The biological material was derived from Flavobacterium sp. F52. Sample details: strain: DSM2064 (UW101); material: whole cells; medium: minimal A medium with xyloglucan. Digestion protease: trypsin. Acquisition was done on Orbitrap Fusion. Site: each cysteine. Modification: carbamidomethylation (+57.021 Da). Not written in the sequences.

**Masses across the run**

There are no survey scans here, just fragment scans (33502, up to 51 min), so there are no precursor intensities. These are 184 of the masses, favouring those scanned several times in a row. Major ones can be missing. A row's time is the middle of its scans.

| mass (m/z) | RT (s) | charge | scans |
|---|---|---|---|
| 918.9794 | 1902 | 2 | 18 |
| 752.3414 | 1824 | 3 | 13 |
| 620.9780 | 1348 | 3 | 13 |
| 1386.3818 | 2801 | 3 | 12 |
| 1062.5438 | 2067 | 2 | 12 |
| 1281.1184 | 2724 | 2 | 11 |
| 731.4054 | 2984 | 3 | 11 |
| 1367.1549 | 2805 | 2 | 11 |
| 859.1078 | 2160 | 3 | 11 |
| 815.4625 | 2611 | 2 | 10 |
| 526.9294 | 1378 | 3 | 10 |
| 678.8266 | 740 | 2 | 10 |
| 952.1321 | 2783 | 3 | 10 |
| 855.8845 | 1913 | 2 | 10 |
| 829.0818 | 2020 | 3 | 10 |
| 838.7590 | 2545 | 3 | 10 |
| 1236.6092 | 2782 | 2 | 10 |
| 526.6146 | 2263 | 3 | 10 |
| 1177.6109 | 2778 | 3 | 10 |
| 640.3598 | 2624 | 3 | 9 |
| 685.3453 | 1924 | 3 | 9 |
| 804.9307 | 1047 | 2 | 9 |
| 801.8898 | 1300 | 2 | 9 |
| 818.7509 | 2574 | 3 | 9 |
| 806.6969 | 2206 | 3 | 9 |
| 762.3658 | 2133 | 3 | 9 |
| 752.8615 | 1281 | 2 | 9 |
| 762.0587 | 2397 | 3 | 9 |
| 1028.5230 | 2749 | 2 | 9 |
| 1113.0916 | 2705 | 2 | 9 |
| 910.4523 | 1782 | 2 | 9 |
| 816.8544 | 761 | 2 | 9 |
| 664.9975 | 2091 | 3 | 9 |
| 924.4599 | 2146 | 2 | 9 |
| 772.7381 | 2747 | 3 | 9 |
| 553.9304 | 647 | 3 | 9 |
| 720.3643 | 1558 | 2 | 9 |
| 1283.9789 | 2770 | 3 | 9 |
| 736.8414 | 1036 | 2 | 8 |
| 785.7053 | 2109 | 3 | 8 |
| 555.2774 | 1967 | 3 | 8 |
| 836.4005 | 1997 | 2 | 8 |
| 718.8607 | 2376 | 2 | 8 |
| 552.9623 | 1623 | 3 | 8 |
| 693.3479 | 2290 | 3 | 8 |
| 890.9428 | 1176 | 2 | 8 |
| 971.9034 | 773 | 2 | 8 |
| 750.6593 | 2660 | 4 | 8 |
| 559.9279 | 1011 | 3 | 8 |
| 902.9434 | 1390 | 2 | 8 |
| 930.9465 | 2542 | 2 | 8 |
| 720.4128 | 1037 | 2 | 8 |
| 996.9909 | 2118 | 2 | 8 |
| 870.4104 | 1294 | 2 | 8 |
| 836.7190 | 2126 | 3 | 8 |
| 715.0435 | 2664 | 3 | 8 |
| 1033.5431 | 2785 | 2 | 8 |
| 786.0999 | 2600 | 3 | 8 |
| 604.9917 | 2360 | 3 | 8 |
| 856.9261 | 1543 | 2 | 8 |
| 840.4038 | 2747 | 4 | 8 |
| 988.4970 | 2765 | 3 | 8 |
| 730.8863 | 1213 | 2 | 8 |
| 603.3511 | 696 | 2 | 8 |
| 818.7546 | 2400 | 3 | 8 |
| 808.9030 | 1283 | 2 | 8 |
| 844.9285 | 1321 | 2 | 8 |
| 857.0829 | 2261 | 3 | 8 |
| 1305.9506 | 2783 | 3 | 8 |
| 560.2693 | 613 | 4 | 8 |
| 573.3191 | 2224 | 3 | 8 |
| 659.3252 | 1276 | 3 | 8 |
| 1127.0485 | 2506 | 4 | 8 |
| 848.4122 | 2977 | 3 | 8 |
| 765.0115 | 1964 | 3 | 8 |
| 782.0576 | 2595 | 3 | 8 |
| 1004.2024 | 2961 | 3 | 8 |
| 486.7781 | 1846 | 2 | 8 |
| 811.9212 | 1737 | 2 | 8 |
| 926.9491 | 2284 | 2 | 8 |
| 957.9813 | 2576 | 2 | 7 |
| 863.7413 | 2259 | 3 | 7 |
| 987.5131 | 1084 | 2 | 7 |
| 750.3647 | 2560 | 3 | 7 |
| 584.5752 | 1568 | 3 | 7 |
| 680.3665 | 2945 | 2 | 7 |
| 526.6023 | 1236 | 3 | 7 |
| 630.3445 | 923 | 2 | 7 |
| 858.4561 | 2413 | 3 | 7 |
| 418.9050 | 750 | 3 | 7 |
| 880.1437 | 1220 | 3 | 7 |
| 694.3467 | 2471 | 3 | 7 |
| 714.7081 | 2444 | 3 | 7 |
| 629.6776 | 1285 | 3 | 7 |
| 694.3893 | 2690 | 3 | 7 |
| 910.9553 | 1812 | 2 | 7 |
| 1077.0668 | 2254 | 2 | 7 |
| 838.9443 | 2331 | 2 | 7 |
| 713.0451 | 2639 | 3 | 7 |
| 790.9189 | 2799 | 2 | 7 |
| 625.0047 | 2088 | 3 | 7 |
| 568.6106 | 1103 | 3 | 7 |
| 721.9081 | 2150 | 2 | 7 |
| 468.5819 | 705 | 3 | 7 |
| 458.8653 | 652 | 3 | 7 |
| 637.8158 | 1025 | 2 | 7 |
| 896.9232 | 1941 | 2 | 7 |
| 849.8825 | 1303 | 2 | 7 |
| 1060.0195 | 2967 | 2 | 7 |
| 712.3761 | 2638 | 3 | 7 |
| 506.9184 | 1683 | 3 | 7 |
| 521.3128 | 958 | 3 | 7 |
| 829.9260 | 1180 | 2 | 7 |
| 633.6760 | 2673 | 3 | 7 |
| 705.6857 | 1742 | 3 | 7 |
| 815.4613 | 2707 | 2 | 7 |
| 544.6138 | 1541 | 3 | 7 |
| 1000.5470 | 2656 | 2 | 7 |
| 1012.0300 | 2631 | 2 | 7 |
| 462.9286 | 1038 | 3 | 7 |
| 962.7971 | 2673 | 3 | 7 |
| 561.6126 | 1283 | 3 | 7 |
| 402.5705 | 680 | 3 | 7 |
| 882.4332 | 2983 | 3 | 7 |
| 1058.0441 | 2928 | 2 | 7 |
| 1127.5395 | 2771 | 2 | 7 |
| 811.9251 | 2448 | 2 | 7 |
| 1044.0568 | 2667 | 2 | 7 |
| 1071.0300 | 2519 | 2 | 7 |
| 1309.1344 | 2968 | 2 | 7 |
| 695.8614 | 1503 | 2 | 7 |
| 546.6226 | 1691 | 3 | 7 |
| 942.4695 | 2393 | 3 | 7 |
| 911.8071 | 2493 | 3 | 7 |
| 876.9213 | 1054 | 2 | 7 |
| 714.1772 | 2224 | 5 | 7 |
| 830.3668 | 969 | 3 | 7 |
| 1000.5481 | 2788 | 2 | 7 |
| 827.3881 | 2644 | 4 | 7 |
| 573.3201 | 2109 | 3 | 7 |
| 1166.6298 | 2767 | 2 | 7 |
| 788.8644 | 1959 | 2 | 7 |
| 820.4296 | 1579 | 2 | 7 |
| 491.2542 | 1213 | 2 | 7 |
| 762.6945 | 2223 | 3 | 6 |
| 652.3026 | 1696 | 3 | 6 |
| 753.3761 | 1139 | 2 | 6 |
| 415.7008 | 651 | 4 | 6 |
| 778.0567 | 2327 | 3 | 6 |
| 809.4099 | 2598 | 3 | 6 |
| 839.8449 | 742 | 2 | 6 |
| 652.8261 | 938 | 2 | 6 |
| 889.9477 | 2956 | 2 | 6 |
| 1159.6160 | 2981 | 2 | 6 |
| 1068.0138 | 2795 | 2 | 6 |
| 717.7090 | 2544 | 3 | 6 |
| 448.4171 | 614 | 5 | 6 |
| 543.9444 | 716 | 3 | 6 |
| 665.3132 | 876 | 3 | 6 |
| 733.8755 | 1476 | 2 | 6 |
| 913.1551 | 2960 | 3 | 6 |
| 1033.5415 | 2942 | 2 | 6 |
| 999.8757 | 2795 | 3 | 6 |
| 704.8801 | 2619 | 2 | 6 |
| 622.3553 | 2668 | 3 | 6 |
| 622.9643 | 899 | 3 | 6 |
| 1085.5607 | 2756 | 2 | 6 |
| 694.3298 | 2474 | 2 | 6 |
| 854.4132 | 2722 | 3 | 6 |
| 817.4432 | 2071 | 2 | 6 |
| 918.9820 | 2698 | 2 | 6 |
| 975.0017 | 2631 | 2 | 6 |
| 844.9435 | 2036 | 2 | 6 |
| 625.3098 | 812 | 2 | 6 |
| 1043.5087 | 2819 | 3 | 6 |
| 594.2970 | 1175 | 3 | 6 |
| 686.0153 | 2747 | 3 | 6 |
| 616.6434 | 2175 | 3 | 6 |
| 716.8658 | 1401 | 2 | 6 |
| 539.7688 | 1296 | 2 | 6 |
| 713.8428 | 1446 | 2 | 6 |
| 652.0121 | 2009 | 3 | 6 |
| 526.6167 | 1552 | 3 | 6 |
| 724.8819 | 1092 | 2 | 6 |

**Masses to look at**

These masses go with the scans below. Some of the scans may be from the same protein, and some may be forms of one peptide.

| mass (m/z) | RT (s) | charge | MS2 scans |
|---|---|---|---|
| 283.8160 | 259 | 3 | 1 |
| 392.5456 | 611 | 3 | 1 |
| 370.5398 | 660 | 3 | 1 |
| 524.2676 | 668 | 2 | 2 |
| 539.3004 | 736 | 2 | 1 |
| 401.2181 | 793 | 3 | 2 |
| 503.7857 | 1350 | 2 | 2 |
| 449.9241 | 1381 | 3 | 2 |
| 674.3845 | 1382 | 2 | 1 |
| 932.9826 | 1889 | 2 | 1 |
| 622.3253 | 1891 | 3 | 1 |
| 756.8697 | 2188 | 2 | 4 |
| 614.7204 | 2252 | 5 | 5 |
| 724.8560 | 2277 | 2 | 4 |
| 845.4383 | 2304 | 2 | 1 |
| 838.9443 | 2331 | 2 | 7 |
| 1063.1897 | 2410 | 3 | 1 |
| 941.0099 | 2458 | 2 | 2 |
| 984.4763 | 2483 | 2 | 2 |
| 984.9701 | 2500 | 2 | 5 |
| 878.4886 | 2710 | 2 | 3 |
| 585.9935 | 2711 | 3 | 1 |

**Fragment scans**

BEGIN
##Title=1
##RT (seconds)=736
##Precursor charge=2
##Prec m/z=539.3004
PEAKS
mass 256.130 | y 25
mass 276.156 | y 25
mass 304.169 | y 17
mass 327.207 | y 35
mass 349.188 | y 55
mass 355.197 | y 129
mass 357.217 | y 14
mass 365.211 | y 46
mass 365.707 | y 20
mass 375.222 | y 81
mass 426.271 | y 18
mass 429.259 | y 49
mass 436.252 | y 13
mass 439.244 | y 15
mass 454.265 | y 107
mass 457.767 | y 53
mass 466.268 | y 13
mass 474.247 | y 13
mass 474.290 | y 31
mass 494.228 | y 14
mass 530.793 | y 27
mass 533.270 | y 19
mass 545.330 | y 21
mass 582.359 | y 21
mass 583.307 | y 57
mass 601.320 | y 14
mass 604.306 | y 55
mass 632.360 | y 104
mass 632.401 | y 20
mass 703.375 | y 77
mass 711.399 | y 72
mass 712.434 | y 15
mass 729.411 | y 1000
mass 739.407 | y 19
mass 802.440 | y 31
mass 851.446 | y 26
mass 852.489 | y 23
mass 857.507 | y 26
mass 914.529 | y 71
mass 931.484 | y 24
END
Fragment matches:
256.13,int. PSA
276.16,y2
349.19,b3
355.20,int. PSAV
357.22,y3-H2O
365.21,y7++
375.22,y3
429.26,y8++
454.27,int. PSAVV
457.77,y9++
474.29,y4
533.27,b5
545.33,y5
583.31,int. PSAVVE
604.31,b6
632.36,y6
703.38,b7
711.40,y7-H2O
729.41,y7
802.44,b8
857.51,y8
914.53,y9
931.48,b9
Putative peptide: YGKPSAVVEK
How sure: almost certain, 99%

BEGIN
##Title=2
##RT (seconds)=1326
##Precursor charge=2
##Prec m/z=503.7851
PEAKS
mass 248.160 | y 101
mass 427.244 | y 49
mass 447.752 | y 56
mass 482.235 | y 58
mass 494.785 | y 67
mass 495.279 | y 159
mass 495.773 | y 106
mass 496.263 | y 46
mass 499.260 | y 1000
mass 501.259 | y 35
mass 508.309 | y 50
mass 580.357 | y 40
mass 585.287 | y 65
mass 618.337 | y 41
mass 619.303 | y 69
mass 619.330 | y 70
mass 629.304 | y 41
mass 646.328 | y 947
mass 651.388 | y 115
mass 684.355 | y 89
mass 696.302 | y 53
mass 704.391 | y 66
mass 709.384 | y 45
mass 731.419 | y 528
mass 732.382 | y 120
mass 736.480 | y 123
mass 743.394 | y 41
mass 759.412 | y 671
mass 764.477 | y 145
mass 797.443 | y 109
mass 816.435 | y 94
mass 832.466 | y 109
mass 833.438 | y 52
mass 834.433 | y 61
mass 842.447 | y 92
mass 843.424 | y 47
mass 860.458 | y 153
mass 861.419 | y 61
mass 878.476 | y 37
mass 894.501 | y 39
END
Fragment matches:
248.16,y2
482.24,b4-NH3
494.79,precursor-H2O++
499.26,b4
508.31,y4
618.34,a5
629.30,b5-NH3
646.33,b5
731.42,a6
759.41,b6
832.47,a7
833.44,y7-NH3
842.45,b7-H2O
860.46,b7
Putative peptide: RLNDFLTK
How sure: highly likely, 95%

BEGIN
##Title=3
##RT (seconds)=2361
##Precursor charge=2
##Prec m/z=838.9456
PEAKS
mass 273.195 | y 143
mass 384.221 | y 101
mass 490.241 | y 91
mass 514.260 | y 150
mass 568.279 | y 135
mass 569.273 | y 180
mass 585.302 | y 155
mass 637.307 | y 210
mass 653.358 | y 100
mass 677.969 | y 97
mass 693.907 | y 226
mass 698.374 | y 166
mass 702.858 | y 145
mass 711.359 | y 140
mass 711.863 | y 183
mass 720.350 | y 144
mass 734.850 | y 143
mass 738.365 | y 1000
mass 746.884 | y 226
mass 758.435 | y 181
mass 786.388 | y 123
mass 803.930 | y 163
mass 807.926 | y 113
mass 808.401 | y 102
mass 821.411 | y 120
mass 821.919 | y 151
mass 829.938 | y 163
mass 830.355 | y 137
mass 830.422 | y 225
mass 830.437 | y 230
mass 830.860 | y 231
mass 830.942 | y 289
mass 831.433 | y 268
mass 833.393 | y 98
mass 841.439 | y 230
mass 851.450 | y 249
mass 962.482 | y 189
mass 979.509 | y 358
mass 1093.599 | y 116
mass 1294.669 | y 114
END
Fragment matches:
384.22,b4
490.24,y4
568.28,b6-NH3
585.30,b6
637.31,y5
698.37,b7
702.86,y12-NH3++
711.36,y12++
711.86,y12++ isotope
720.35,y6-H2O
738.37,y6
746.88,y13++
829.94,precursor-H2O++
830.44,precursor-NH3++
830.94,precursor-NH3++ isotope
851.45,y7
962.48,y8-NH3
979.51,y8
Putative peptide: ALAQSNIQITFDDLK
How sure: almost certain, 99%

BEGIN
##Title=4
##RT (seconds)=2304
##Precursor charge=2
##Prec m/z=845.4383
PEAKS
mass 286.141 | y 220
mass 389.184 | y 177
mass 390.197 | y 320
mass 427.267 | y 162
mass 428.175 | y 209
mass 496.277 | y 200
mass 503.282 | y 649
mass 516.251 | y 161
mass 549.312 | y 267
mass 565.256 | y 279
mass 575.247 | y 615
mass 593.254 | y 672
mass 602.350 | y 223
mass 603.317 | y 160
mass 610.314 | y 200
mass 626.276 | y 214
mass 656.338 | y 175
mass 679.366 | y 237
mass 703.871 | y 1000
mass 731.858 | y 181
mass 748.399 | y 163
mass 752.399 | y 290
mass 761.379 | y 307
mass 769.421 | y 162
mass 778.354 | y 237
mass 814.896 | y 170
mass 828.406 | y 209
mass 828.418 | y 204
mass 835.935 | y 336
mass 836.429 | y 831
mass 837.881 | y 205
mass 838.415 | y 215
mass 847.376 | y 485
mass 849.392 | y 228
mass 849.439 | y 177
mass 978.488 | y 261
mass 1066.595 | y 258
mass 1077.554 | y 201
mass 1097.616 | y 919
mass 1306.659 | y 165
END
Fragment matches:
286.14,int. DGL
390.20,y3
496.28,int. PDGLI
503.28,y4
549.31,y10++
565.26,a6
575.25,b6-H2O
593.25,b6
602.35,y5
752.40,y14++
836.43,precursor-H2O++
1097.62,y10
Putative peptide: AN(deam)FTGTPDGLIVIENK
How sure: more likely than not, 75%

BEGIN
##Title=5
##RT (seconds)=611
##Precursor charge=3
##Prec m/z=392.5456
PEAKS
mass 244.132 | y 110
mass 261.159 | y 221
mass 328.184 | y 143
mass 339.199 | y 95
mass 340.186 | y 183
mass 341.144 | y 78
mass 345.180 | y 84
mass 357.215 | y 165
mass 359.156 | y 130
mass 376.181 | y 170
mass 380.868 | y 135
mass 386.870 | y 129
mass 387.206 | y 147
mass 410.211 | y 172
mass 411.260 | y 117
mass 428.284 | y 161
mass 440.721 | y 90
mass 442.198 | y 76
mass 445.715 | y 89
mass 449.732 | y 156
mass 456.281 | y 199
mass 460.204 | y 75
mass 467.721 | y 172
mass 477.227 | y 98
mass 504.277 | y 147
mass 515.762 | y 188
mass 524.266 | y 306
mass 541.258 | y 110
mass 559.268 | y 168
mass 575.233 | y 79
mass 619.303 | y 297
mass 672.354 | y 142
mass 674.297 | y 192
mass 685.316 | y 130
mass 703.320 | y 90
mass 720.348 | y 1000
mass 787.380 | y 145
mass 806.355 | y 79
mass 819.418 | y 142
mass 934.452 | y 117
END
Fragment matches:
244.13,y2-NH3
261.16,y2
328.18,int. LDV
339.20,b3-H2O
340.19,b3-NH3
357.22,b3
359.16,y3-NH3
376.18,y3
386.87,precursor-NH3+++
387.21,precursor-NH3+++ isotope
410.21,y7++
428.28,a4
449.73,b8-NH3++
456.28,b4
460.20,int. TDKD
467.72,y8++
504.28,y4
515.76,y9-NH3++
524.27,y9++
619.30,y5
672.35,b6
703.32,y6-NH3
720.35,y6
819.42,y7
934.45,y8
Putative peptide: KLDVTDKDNK
How sure: almost certain, 99%
Protein: Dihydrolipoyl dehydrogenase (lpd, A0AAC9GJ50, Flavobacterium anhuiense)

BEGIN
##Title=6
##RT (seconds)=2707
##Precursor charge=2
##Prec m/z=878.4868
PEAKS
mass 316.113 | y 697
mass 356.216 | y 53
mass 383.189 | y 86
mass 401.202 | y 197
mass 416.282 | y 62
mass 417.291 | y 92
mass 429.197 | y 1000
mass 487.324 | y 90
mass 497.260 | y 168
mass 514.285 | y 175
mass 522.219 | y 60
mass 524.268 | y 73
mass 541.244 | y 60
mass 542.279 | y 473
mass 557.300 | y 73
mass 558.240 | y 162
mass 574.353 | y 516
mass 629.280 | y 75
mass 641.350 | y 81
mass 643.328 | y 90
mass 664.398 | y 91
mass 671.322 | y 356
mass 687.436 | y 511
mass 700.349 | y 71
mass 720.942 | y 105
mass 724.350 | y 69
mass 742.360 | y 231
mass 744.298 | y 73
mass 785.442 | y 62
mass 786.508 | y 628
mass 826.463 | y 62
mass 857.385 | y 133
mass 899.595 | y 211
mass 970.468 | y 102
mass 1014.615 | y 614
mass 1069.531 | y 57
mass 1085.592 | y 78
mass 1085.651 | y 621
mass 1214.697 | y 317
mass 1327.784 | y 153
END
Fragment matches:
316.11,b3
356.22,int. EIL
401.20,a4
416.28,y4
429.20,b4
487.32,y5
514.29,a5
524.27,b5-H2O
542.28,b5
574.35,y6
643.33,a6
664.40,y13++
671.32,b6
687.44,y7
720.94,y14++
724.35,b7-H2O
742.36,b7
786.51,y8
857.39,b8
899.60,y9
970.47,b9
1014.62,y10
1069.53,b10
1085.65,y11
1214.70,y12
1327.78,y13
Putative peptide: GEEILEADIVLSAVGIK
How sure: almost certain, 99%
Protein: a variant or close relative of Dihydrolipoyl dehydrogenase (lpd, A0AAC9GJ50, Flavobacterium anhuiense)

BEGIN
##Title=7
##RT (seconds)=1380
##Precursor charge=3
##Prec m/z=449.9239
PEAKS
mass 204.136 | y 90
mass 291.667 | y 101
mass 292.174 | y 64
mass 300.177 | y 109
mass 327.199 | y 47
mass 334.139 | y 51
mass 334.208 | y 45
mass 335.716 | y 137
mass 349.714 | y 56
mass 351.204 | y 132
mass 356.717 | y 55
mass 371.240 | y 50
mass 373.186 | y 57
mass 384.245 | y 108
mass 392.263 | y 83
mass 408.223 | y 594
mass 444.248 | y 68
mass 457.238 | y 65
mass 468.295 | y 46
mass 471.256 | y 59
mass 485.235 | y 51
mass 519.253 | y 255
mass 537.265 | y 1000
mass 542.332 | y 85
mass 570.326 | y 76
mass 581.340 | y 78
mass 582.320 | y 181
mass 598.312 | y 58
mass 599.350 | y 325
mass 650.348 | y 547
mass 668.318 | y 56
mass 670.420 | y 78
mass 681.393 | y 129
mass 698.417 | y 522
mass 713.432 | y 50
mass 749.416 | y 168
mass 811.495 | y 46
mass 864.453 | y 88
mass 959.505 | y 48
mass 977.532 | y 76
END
Fragment matches:
204.14,y2
291.67,b5-NH3++
300.18,b5++
334.14,int. EGF
349.71,b6++
351.20,y3
371.24,b3
408.22,y4
444.25,precursor-NH3+++
471.26,int. NKID
519.25,y5-H2O
537.27,y5
581.34,b5-H2O
582.32,b5-NH3
599.35,b5
650.35,y6
670.42,a6
681.39,b6-NH3
698.42,b6
749.42,y7
811.50,b7
864.45,y8
959.51,y9-H2O
977.53,y9
Putative peptide: KNKIDVIEGFGK
How sure: almost certain, 99%
Protein: Dihydrolipoyl dehydrogenase (lpd, A0AAC9GJ50, Flavobacterium anhuiense)

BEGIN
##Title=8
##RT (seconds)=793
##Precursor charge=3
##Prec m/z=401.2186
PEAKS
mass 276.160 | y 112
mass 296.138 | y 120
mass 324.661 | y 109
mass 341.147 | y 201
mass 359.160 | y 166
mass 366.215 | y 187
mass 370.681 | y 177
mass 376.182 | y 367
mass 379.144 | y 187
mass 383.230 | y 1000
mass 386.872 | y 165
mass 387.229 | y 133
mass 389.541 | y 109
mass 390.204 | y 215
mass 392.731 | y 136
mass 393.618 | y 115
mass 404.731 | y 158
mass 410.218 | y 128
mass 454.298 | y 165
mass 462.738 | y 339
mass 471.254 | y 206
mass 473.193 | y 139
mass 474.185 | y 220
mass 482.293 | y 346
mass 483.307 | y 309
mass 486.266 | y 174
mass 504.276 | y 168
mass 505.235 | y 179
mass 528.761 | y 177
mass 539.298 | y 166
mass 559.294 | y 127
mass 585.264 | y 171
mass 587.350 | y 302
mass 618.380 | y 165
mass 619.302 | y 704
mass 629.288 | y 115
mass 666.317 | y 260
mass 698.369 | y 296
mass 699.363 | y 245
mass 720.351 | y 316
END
Against scan 5, this peptide measures about 26.02 Da heavier. Shared peaks include scan 5's y3, y4, y5, y6 and y7++. Shifted by that mass: scan 5's b3 to 383.23, b4 to 482.29, b6 to 698.37.
Fragment matches:
359.16,y3-NH3
376.18,y3
383.23,b3
404.73,b7-H2O++
410.22,y7++
454.30,a4
462.74,b8-NH3++
471.25,b8++
482.29,b4
486.27,y4-H2O
504.28,y4
619.30,y5
698.37,b6
720.35,y6
Putative peptide: (+26)-KLDVTDKDNK
How sure: more likely than not, 80%
Protein: Dihydrolipoyl dehydrogenase (lpd, A0AAC9GJ50, Flavobacterium anhuiense), if the peptide is right

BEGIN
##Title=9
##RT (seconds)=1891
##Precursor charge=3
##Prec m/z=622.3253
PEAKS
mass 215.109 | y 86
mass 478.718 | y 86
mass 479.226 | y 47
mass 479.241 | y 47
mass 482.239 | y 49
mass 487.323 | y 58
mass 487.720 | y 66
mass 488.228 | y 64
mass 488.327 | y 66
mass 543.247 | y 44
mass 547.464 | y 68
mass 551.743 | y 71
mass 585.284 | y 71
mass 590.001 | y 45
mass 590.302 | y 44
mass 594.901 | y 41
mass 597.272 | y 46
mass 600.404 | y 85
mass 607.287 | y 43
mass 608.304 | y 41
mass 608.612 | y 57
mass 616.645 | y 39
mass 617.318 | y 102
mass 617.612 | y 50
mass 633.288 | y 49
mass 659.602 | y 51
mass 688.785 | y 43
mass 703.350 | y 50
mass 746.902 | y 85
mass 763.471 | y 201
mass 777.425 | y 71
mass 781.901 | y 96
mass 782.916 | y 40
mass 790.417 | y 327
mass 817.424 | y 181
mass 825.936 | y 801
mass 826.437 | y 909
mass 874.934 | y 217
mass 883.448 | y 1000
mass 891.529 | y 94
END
Fragment matches:
478.72,b9-H2O++
487.32,y4
487.72,b9++
600.40,y5
616.65,precursor-NH3+++
633.29,b11++
746.90,y12++
763.47,y6
781.90,y13-NH3++
790.42,y13++
817.42,y14-NH3++
825.94,y14++
826.44,y14++ isotope
874.93,y15-NH3++
883.45,y15++
891.53,y7
Putative peptide: VDASDKETQQYINLIK
How sure: almost certain, 99%

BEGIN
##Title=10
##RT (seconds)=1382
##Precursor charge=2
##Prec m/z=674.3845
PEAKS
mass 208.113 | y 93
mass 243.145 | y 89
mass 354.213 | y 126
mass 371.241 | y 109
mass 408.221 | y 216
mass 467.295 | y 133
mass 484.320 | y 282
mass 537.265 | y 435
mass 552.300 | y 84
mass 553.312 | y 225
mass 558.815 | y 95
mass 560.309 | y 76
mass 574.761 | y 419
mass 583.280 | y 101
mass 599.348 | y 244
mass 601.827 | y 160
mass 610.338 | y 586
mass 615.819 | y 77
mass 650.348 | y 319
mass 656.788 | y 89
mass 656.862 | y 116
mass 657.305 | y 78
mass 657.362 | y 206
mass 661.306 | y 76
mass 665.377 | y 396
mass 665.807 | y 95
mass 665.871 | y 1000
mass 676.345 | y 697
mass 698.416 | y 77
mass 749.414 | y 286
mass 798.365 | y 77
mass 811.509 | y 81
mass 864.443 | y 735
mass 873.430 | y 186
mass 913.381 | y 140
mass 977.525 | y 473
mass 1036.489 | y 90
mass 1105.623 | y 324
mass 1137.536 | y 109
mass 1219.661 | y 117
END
Same neutral mass as scan 7, in a different charge state and at about the same time. Shared peaks include scan 7's b6, b7, y4, y5, y6, y7, y8 and y9.
Fragment matches:
243.15,b2
354.21,b3-NH3
371.24,b3
408.22,y4
467.30,b4-NH3
484.32,b4
537.27,y5
553.31,y10++
599.35,b5
601.83,y11-NH3++
610.34,y11++
650.35,y6
665.38,precursor-H2O++
665.87,precursor-NH3++
698.42,b6
749.41,y7
811.51,b7
864.44,y8
977.53,y9
1105.62,y10
1219.66,y11
Putative peptide: KNKIDVIEGFGK
How sure: almost certain, 99%
Protein: Dihydrolipoyl dehydrogenase (lpd, A0AAC9GJ50, Flavobacterium anhuiense)

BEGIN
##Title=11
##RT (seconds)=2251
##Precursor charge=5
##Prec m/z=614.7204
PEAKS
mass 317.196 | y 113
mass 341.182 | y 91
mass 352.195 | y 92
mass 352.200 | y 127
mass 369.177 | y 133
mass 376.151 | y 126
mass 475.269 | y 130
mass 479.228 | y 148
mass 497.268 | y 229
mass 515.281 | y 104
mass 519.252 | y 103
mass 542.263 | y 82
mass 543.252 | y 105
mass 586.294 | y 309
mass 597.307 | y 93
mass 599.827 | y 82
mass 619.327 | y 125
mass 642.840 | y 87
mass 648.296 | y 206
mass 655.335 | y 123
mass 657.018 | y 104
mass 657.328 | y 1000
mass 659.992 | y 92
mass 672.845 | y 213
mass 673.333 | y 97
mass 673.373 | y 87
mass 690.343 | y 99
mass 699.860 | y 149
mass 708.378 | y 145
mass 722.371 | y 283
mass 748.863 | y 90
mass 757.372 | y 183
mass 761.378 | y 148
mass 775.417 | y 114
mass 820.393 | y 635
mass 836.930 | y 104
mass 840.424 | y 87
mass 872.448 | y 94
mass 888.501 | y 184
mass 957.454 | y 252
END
Fragment matches: nothing assigned
Putative peptide: unassigned

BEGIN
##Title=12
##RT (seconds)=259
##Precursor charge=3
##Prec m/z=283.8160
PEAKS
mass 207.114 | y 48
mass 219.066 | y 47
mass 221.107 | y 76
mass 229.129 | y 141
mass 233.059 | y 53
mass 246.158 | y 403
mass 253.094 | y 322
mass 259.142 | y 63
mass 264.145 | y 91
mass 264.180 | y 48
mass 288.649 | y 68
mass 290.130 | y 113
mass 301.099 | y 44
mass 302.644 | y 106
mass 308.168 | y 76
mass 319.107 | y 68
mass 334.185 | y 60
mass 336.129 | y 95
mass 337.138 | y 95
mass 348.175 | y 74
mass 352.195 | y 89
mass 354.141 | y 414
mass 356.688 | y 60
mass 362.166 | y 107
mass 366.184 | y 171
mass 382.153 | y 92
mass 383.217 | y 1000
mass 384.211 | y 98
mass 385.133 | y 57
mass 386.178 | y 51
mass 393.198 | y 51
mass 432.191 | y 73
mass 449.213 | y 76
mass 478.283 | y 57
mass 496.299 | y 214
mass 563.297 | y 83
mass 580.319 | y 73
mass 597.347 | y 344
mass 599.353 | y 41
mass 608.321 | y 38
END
Fragment matches:
229.13,y2-NH3
246.16,y2
253.09,b2
302.64,b5++
336.13,b3-H2O
354.14,b3
366.18,y3-NH3
383.22,y3
449.21,b4-H2O
496.30,y4
580.32,y5-NH3
597.35,y5
Putative peptide: DHTLHAR
How sure: almost certain, 99%

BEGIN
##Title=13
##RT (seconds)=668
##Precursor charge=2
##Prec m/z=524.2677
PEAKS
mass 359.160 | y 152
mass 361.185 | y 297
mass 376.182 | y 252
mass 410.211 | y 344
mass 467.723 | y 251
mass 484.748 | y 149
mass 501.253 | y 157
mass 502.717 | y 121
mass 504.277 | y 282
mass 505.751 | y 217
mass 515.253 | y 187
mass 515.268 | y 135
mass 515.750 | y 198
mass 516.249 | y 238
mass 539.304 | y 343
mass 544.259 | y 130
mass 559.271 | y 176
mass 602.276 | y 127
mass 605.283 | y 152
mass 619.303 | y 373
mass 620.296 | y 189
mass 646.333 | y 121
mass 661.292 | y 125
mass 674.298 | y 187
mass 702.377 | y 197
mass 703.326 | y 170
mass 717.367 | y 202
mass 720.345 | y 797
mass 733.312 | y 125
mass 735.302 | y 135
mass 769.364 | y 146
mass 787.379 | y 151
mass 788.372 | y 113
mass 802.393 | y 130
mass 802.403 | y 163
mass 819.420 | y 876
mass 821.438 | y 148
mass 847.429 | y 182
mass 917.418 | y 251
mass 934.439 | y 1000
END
Relative to scan 5, this peptide measures about 128.09 Da lighter. Recurring here: that scan's y3, y4, y5, y6, y7, y7++, y8 and y8++. Moved by the same mass: that scan's b6 to 544.26 (b5 here).
Fragment matches:
359.16,y3-NH3
376.18,y3
410.21,y7++
467.72,y8++
504.28,y4
515.27,precursor-H2O++
515.75,precursor-NH3++
516.25,precursor-NH3++ isotope
544.26,b5
602.28,y5-NH3
619.30,y5
703.33,y6-NH3
720.35,y6
769.36,b7-H2O
787.38,b7
802.39,y7-NH3
819.42,y7
917.42,y8-NH3
934.44,y8
Putative peptide: LDVTDKDNK
How sure: almost certain, 99%
Protein: Dihydrolipoyl dehydrogenase (lpd, A0AAC9GJ50, Flavobacterium anhuiense)

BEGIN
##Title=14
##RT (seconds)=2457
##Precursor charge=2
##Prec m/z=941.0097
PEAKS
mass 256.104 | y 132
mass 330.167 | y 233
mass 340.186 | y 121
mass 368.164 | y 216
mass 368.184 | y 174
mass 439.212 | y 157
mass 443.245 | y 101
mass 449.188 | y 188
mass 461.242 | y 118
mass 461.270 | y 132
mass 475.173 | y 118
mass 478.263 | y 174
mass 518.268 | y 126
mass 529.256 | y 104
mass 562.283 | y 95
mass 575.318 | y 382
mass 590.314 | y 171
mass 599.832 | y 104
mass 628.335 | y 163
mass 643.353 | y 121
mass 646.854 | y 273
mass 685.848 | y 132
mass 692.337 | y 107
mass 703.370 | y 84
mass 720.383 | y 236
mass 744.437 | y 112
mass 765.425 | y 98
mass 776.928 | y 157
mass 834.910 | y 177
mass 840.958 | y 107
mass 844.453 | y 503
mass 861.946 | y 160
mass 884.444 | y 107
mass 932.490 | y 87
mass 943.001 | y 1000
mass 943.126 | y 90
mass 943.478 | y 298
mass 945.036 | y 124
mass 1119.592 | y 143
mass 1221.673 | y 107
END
Fragment matches:
330.17,b3
443.25,b4
461.24,y4-NH3
478.26,y4
575.32,y5
590.31,b5
643.35,b6-H2O
840.96,y15++
844.45,y8
932.49,precursor-NH3++
Putative peptide: SIELFATFKPATPFSPK
How sure: highly likely, 90%

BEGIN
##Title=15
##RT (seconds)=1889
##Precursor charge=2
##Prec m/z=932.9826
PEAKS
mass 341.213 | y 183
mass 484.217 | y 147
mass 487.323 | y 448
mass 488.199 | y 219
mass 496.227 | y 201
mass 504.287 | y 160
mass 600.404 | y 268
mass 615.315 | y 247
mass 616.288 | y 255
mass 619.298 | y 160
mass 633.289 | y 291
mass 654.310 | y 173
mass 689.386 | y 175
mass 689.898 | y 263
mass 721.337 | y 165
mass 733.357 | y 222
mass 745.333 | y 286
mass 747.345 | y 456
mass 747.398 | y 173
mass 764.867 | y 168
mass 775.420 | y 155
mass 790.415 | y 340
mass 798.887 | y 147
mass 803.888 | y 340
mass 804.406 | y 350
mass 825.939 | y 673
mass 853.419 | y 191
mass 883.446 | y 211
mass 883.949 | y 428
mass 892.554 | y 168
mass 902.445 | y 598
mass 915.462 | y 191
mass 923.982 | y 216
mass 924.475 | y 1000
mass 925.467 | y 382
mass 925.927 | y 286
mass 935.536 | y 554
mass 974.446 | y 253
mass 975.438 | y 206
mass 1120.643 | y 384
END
The same neutral mass as scan 9, in a different charge state and at about the same time. The peaks in common include scan 9's b11++, y4, y5, y13++, y14++ and y15++.
Fragment matches:
487.32,y4
488.20,b5
600.40,y5
616.29,b6
633.29,b11++
689.39,y11++
745.33,b7
790.42,y13++
825.94,y14++
883.45,y15++
883.95,y15++ isotope
923.98,precursor-H2O++
924.48,precursor-NH3++
974.45,b9
1120.64,y9
Putative peptide: VDASDKETQQYINLIK
How sure: almost certain, 99%

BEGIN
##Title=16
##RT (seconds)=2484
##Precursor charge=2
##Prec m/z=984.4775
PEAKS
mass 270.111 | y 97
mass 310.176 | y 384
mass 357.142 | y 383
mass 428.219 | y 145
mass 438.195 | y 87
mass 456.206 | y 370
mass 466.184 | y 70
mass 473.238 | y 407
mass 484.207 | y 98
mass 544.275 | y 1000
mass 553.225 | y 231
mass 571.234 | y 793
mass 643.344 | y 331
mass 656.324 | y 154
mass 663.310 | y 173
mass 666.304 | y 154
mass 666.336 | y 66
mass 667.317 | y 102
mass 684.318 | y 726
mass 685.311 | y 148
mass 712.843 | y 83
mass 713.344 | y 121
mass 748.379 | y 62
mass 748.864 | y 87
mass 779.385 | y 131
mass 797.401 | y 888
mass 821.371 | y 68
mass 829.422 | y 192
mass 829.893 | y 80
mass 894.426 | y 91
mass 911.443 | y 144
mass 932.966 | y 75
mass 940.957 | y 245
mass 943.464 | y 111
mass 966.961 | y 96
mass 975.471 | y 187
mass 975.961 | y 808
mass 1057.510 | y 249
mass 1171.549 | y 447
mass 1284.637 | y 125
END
Fragment matches:
310.18,y2
357.14,b4
438.20,b5-H2O
456.21,b5
473.24,y3
544.28,y4
553.23,b6-H2O
571.23,b6
643.34,y5
656.32,a7
666.30,b7-H2O
684.32,b7
779.39,b8-H2O
797.40,b8
829.42,y6
894.43,b9-NH3
911.44,b9
940.96,y16++
943.46,y7
975.47,precursor-H2O++
975.96,precursor-NH3++
1057.51,y8
1171.55,y9
1284.64,y10
Putative peptide: SPGDVDLLNNNWVAYYK
How sure: almost certain, 99%

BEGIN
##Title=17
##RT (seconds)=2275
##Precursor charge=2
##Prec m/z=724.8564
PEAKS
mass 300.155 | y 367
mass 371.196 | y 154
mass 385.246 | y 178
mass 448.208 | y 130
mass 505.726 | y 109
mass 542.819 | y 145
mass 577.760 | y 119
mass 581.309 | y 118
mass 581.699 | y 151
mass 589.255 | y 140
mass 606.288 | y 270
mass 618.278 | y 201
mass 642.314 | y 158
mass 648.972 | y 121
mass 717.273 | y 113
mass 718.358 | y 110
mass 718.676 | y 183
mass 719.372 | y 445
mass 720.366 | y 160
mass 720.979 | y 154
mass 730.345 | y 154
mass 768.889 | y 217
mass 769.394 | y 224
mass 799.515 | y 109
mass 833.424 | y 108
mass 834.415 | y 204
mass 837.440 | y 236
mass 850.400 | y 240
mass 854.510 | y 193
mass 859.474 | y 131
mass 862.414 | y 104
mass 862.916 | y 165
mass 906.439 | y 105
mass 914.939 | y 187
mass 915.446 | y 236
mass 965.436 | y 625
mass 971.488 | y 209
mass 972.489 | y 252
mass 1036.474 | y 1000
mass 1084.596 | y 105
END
Fragment matches:
300.16,b3
371.20,int. DAIA
589.26,y5-NH3
606.29,y5
719.37,y6
730.35,b7
965.44,y8
1036.47,y9
Putative peptide: IDAIADMIDQSTR
How sure: almost certain, 99%

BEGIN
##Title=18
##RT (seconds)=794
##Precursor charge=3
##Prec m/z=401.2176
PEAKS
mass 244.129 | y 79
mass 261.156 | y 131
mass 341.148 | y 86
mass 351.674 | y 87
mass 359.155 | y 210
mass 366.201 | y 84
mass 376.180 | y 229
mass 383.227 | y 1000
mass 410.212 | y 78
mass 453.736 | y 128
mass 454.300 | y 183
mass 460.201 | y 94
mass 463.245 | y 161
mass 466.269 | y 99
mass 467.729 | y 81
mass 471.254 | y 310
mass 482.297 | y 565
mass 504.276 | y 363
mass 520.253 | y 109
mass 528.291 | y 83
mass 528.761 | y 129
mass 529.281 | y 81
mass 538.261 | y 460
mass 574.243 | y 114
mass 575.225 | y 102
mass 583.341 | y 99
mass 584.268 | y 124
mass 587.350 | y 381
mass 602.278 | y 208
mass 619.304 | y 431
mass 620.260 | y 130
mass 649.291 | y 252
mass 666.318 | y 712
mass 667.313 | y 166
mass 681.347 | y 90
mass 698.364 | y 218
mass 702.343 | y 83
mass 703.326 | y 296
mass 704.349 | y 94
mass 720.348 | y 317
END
Against scan 5, the neutral mass is about 26.02 Da heavier. The peaks in common include scan 5's y2, y3, y4, y5, y6, y7++ and y8++. Moved by the same mass: that scan's b3 to 383.23, b4 to 482.30, b6 to 698.36.
Fragment matches:
244.13,y2-NH3
261.16,y2
351.67,y6-H2O++
359.16,y3-NH3
366.20,b3-NH3
376.18,y3
383.23,b3
410.21,y7++
454.30,a4
460.20,int. TDKD
467.73,y8++
471.25,b8++
482.30,b4
504.28,y4
583.34,b5
602.28,y5-NH3
619.30,y5
681.35,b6-NH3
698.36,b6
702.34,y6-H2O
703.33,y6-NH3
720.35,y6
Putative peptide: (+26)-KLDVTDKDNK
How sure: highly likely, 90%
Protein: Dihydrolipoyl dehydrogenase (lpd, A0AAC9GJ50, Flavobacterium anhuiense)

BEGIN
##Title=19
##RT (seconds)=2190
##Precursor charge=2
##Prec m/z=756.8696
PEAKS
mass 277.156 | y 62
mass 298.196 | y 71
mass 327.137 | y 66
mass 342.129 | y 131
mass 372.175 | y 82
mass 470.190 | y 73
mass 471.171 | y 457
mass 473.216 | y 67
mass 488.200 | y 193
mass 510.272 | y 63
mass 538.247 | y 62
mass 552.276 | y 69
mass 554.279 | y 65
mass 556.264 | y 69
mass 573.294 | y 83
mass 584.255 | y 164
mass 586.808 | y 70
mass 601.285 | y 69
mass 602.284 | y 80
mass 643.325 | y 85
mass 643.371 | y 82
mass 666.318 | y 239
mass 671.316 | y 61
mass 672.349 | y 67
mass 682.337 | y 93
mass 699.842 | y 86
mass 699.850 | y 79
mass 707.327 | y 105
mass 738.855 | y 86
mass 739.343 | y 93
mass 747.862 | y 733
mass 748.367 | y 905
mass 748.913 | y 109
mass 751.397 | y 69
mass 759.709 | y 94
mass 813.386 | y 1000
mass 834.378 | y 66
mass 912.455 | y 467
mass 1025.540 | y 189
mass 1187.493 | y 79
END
Fragment matches:
342.13,b3-NH3
372.18,int. EEL
470.19,b4-H2O
471.17,b4-NH3
488.20,b4
552.28,y4
584.26,b5-NH3
601.29,b5
666.32,y5
682.34,b6-H2O
747.86,precursor-H2O++
748.37,precursor-H2O++ isotope
813.39,y6
912.46,y7
1025.54,y8
Putative peptide: QTEELVFNTFER
How sure: highly likely, 90%

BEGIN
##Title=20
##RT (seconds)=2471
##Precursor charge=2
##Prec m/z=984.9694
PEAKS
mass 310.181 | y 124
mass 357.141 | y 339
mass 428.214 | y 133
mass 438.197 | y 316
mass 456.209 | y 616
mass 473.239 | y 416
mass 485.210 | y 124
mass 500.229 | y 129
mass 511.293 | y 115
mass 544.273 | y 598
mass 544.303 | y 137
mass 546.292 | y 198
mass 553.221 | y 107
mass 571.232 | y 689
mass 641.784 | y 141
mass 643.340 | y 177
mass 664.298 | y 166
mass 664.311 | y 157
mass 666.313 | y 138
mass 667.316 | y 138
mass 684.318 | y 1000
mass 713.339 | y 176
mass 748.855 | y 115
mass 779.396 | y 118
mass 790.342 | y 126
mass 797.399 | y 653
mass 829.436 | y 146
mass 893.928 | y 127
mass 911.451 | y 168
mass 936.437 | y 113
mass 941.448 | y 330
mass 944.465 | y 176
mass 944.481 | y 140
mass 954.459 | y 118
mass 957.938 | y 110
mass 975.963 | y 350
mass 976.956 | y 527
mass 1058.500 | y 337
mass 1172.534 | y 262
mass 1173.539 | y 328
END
Relative to scan 16, this peptide measures about 0.98 Da heavier. The peaks in common include scan 16's b7, b8, b9, y2, y3, y4, y5 and y6. Shifted by that mass, divided by the ion's charge: that scan's y7 to 944.47, y8 to 1058.50, y9 to 1172.53, y16++ to 941.45.
Fragment matches:
310.18,y2
357.14,b4
428.21,a5
438.20,b5-H2O
456.21,b5
473.24,y3
544.27,y4
553.22,b6-H2O
571.23,b6
643.34,y5
666.31,b7-H2O
684.32,b7
748.86,y12-NH3++
779.40,b8-H2O
797.40,b8
829.44,y6
911.45,b9
941.45,y16++
944.47,y7
975.96,precursor-H2O++
1058.50,y8
1172.53,y9
1173.54,y9 isotope
Putative peptide: SPGDVDLLNNN(deam)WVAYYK
How sure: highly likely, 90%
Next best: SPGDVDLLNN(deam)NWVAYYK (less likely, 10%)
Positional isomers that this scan does not fully resolve.

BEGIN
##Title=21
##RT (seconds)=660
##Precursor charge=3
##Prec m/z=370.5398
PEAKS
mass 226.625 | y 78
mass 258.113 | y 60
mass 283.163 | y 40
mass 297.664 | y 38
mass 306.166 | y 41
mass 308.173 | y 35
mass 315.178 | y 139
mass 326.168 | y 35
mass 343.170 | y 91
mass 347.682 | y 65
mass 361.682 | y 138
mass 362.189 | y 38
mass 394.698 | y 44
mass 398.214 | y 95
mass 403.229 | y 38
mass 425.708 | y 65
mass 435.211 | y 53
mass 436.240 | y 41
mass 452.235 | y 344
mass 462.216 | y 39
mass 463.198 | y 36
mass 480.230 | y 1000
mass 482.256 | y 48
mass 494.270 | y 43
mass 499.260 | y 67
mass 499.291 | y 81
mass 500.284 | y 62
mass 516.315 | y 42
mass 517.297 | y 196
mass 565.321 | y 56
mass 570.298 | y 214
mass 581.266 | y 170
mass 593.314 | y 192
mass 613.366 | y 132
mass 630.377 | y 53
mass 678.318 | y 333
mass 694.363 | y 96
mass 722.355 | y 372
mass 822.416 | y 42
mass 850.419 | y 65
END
Fragment matches:
315.18,a3
343.17,b3
361.68,b6++
425.71,b7++
452.24,a4
462.22,b4-H2O
463.20,b4-NH3
480.23,b4
482.26,b8++
499.29,y4-H2O
517.30,y4
565.32,a5
593.31,b5
630.38,y5
694.36,a6
722.36,b6
822.42,a7
850.42,b7
Putative peptide: GREHIEQLK
How sure: almost certain, 99%

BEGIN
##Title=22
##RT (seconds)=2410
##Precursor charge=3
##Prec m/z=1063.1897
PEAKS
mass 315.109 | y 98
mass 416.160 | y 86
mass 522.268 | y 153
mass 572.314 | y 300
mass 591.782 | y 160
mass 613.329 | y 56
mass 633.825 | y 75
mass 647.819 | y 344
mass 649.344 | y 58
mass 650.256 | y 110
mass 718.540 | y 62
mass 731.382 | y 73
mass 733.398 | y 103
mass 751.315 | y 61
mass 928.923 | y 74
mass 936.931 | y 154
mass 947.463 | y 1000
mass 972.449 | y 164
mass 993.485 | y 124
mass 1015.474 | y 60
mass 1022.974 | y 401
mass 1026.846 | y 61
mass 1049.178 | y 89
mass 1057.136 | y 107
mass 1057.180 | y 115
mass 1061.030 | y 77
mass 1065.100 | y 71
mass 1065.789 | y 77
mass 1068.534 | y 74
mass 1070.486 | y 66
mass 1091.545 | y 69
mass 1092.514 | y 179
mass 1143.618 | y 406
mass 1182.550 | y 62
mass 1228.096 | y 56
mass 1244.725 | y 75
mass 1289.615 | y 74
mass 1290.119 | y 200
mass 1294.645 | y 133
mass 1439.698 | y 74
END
Fragment matches:
315.11,int. PGC
416.16,int. PGCT
522.27,b5
572.31,y11++
647.82,b12++
649.34,y13-H2O++
650.26,int. PGCTYA
731.38,y14-NH3++
733.40,y7
936.93,b17++
947.46,y18++
972.45,b18++
1022.97,b19++
1057.18,precursor-H2O+++
1061.03,y20++
1143.62,y11
1228.10,b23++
1294.65,b12
Putative peptide: GLHVDPIDYGNIPGCTYATPEIASVGLTEK
How sure: less likely, 30%
Next best: GLHVDPLDYGNIPGCTYATPEIASVGLTEK (less likely, 30%)
These differ only by I and L, which have the same mass.
Protein: a variant or close relative of Dihydrolipoyl dehydrogenase (lpd, A0AAC9GJ50, Flavobacterium anhuiense), if the peptide is right

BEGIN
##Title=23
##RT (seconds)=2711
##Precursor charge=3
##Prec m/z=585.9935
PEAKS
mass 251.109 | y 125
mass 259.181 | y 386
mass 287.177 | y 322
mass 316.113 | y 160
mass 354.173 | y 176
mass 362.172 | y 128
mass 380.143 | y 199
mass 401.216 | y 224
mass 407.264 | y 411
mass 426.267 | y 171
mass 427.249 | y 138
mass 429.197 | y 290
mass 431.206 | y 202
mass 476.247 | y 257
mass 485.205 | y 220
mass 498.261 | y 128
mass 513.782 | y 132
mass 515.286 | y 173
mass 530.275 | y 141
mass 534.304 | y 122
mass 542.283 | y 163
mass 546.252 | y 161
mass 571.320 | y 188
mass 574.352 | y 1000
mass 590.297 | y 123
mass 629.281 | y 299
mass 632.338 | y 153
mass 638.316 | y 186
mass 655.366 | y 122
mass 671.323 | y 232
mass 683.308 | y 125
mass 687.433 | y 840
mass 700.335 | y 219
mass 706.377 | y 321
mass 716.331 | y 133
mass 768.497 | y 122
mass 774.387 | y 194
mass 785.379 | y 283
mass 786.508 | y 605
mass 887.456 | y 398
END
The same neutral mass as scan 6, in a different charge state and at about the same time. Shared peaks include scan 6's b3, b4, b5, b6, y6, y7 and y8.
Fragment matches:
316.11,b3
429.20,b4
542.28,b5
574.35,y6
671.32,b6
687.43,y7
768.50,y8-H2O
786.51,y8
Putative peptide: GEEILEADIVLSAVGIK
How sure: highly likely, 90%
Protein: a variant or close relative of Dihydrolipoyl dehydrogenase (lpd, A0AAC9GJ50, Flavobacterium anhuiense)

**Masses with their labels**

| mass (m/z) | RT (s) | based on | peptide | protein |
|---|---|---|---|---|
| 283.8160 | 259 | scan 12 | DHTLHAR | - |
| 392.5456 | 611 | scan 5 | KLDVTDKDNK | lpd |
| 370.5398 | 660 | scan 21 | GREHIEQLK | - |
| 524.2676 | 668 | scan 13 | LDVTDKDNK | lpd |
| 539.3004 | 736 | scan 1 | YGKPSAVVEK | - |
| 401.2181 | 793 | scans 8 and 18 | (+26)-KLDVTDKDNK | lpd |
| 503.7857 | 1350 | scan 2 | RLNDFLTK | - |
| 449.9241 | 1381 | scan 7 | KNKIDVIEGFGK | lpd |
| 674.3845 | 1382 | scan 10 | KNKIDVIEGFGK | lpd |
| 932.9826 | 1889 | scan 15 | VDASDKETQQYINLIK | - |
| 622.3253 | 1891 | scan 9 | VDASDKETQQYINLIK | - |
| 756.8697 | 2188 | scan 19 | QTEELVFNTFER | - |
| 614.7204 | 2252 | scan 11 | unlabelled | - |
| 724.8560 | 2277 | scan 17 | IDAIADMIDQSTR | - |
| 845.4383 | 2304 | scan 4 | AN(deam)FTGTPDGLIVIENK (uncertain) | - |
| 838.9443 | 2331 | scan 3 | ALAQSNIQITFDDLK | - |
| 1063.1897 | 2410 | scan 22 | GLHVDPIDYGNIPGCTYATPEIASVGLTEK (only a guess) | a variant or close relative of lpd, if the peptide is right |
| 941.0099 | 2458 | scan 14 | SIELFATFKPATPFSPK | - |
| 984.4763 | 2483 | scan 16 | SPGDVDLLNNNWVAYYK | - |
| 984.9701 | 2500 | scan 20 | SPGDVDLLNNN(deam)WVAYYK (site uncertain) | - |
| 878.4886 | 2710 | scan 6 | GEEILEADIVLSAVGIK | a variant or close relative of lpd |
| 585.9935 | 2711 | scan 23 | GEEILEADIVLSAVGIK | a variant or close relative of lpd |

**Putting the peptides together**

- Scans 5, 6, 7, 10, 13, 18 and 23: 4 peptides of Dihydrolipoyl dehydrogenase (lpd, A0AAC9GJ50, Flavobacterium anhuiense) or of its close relatives. Scans 8 and 22 may belong here too.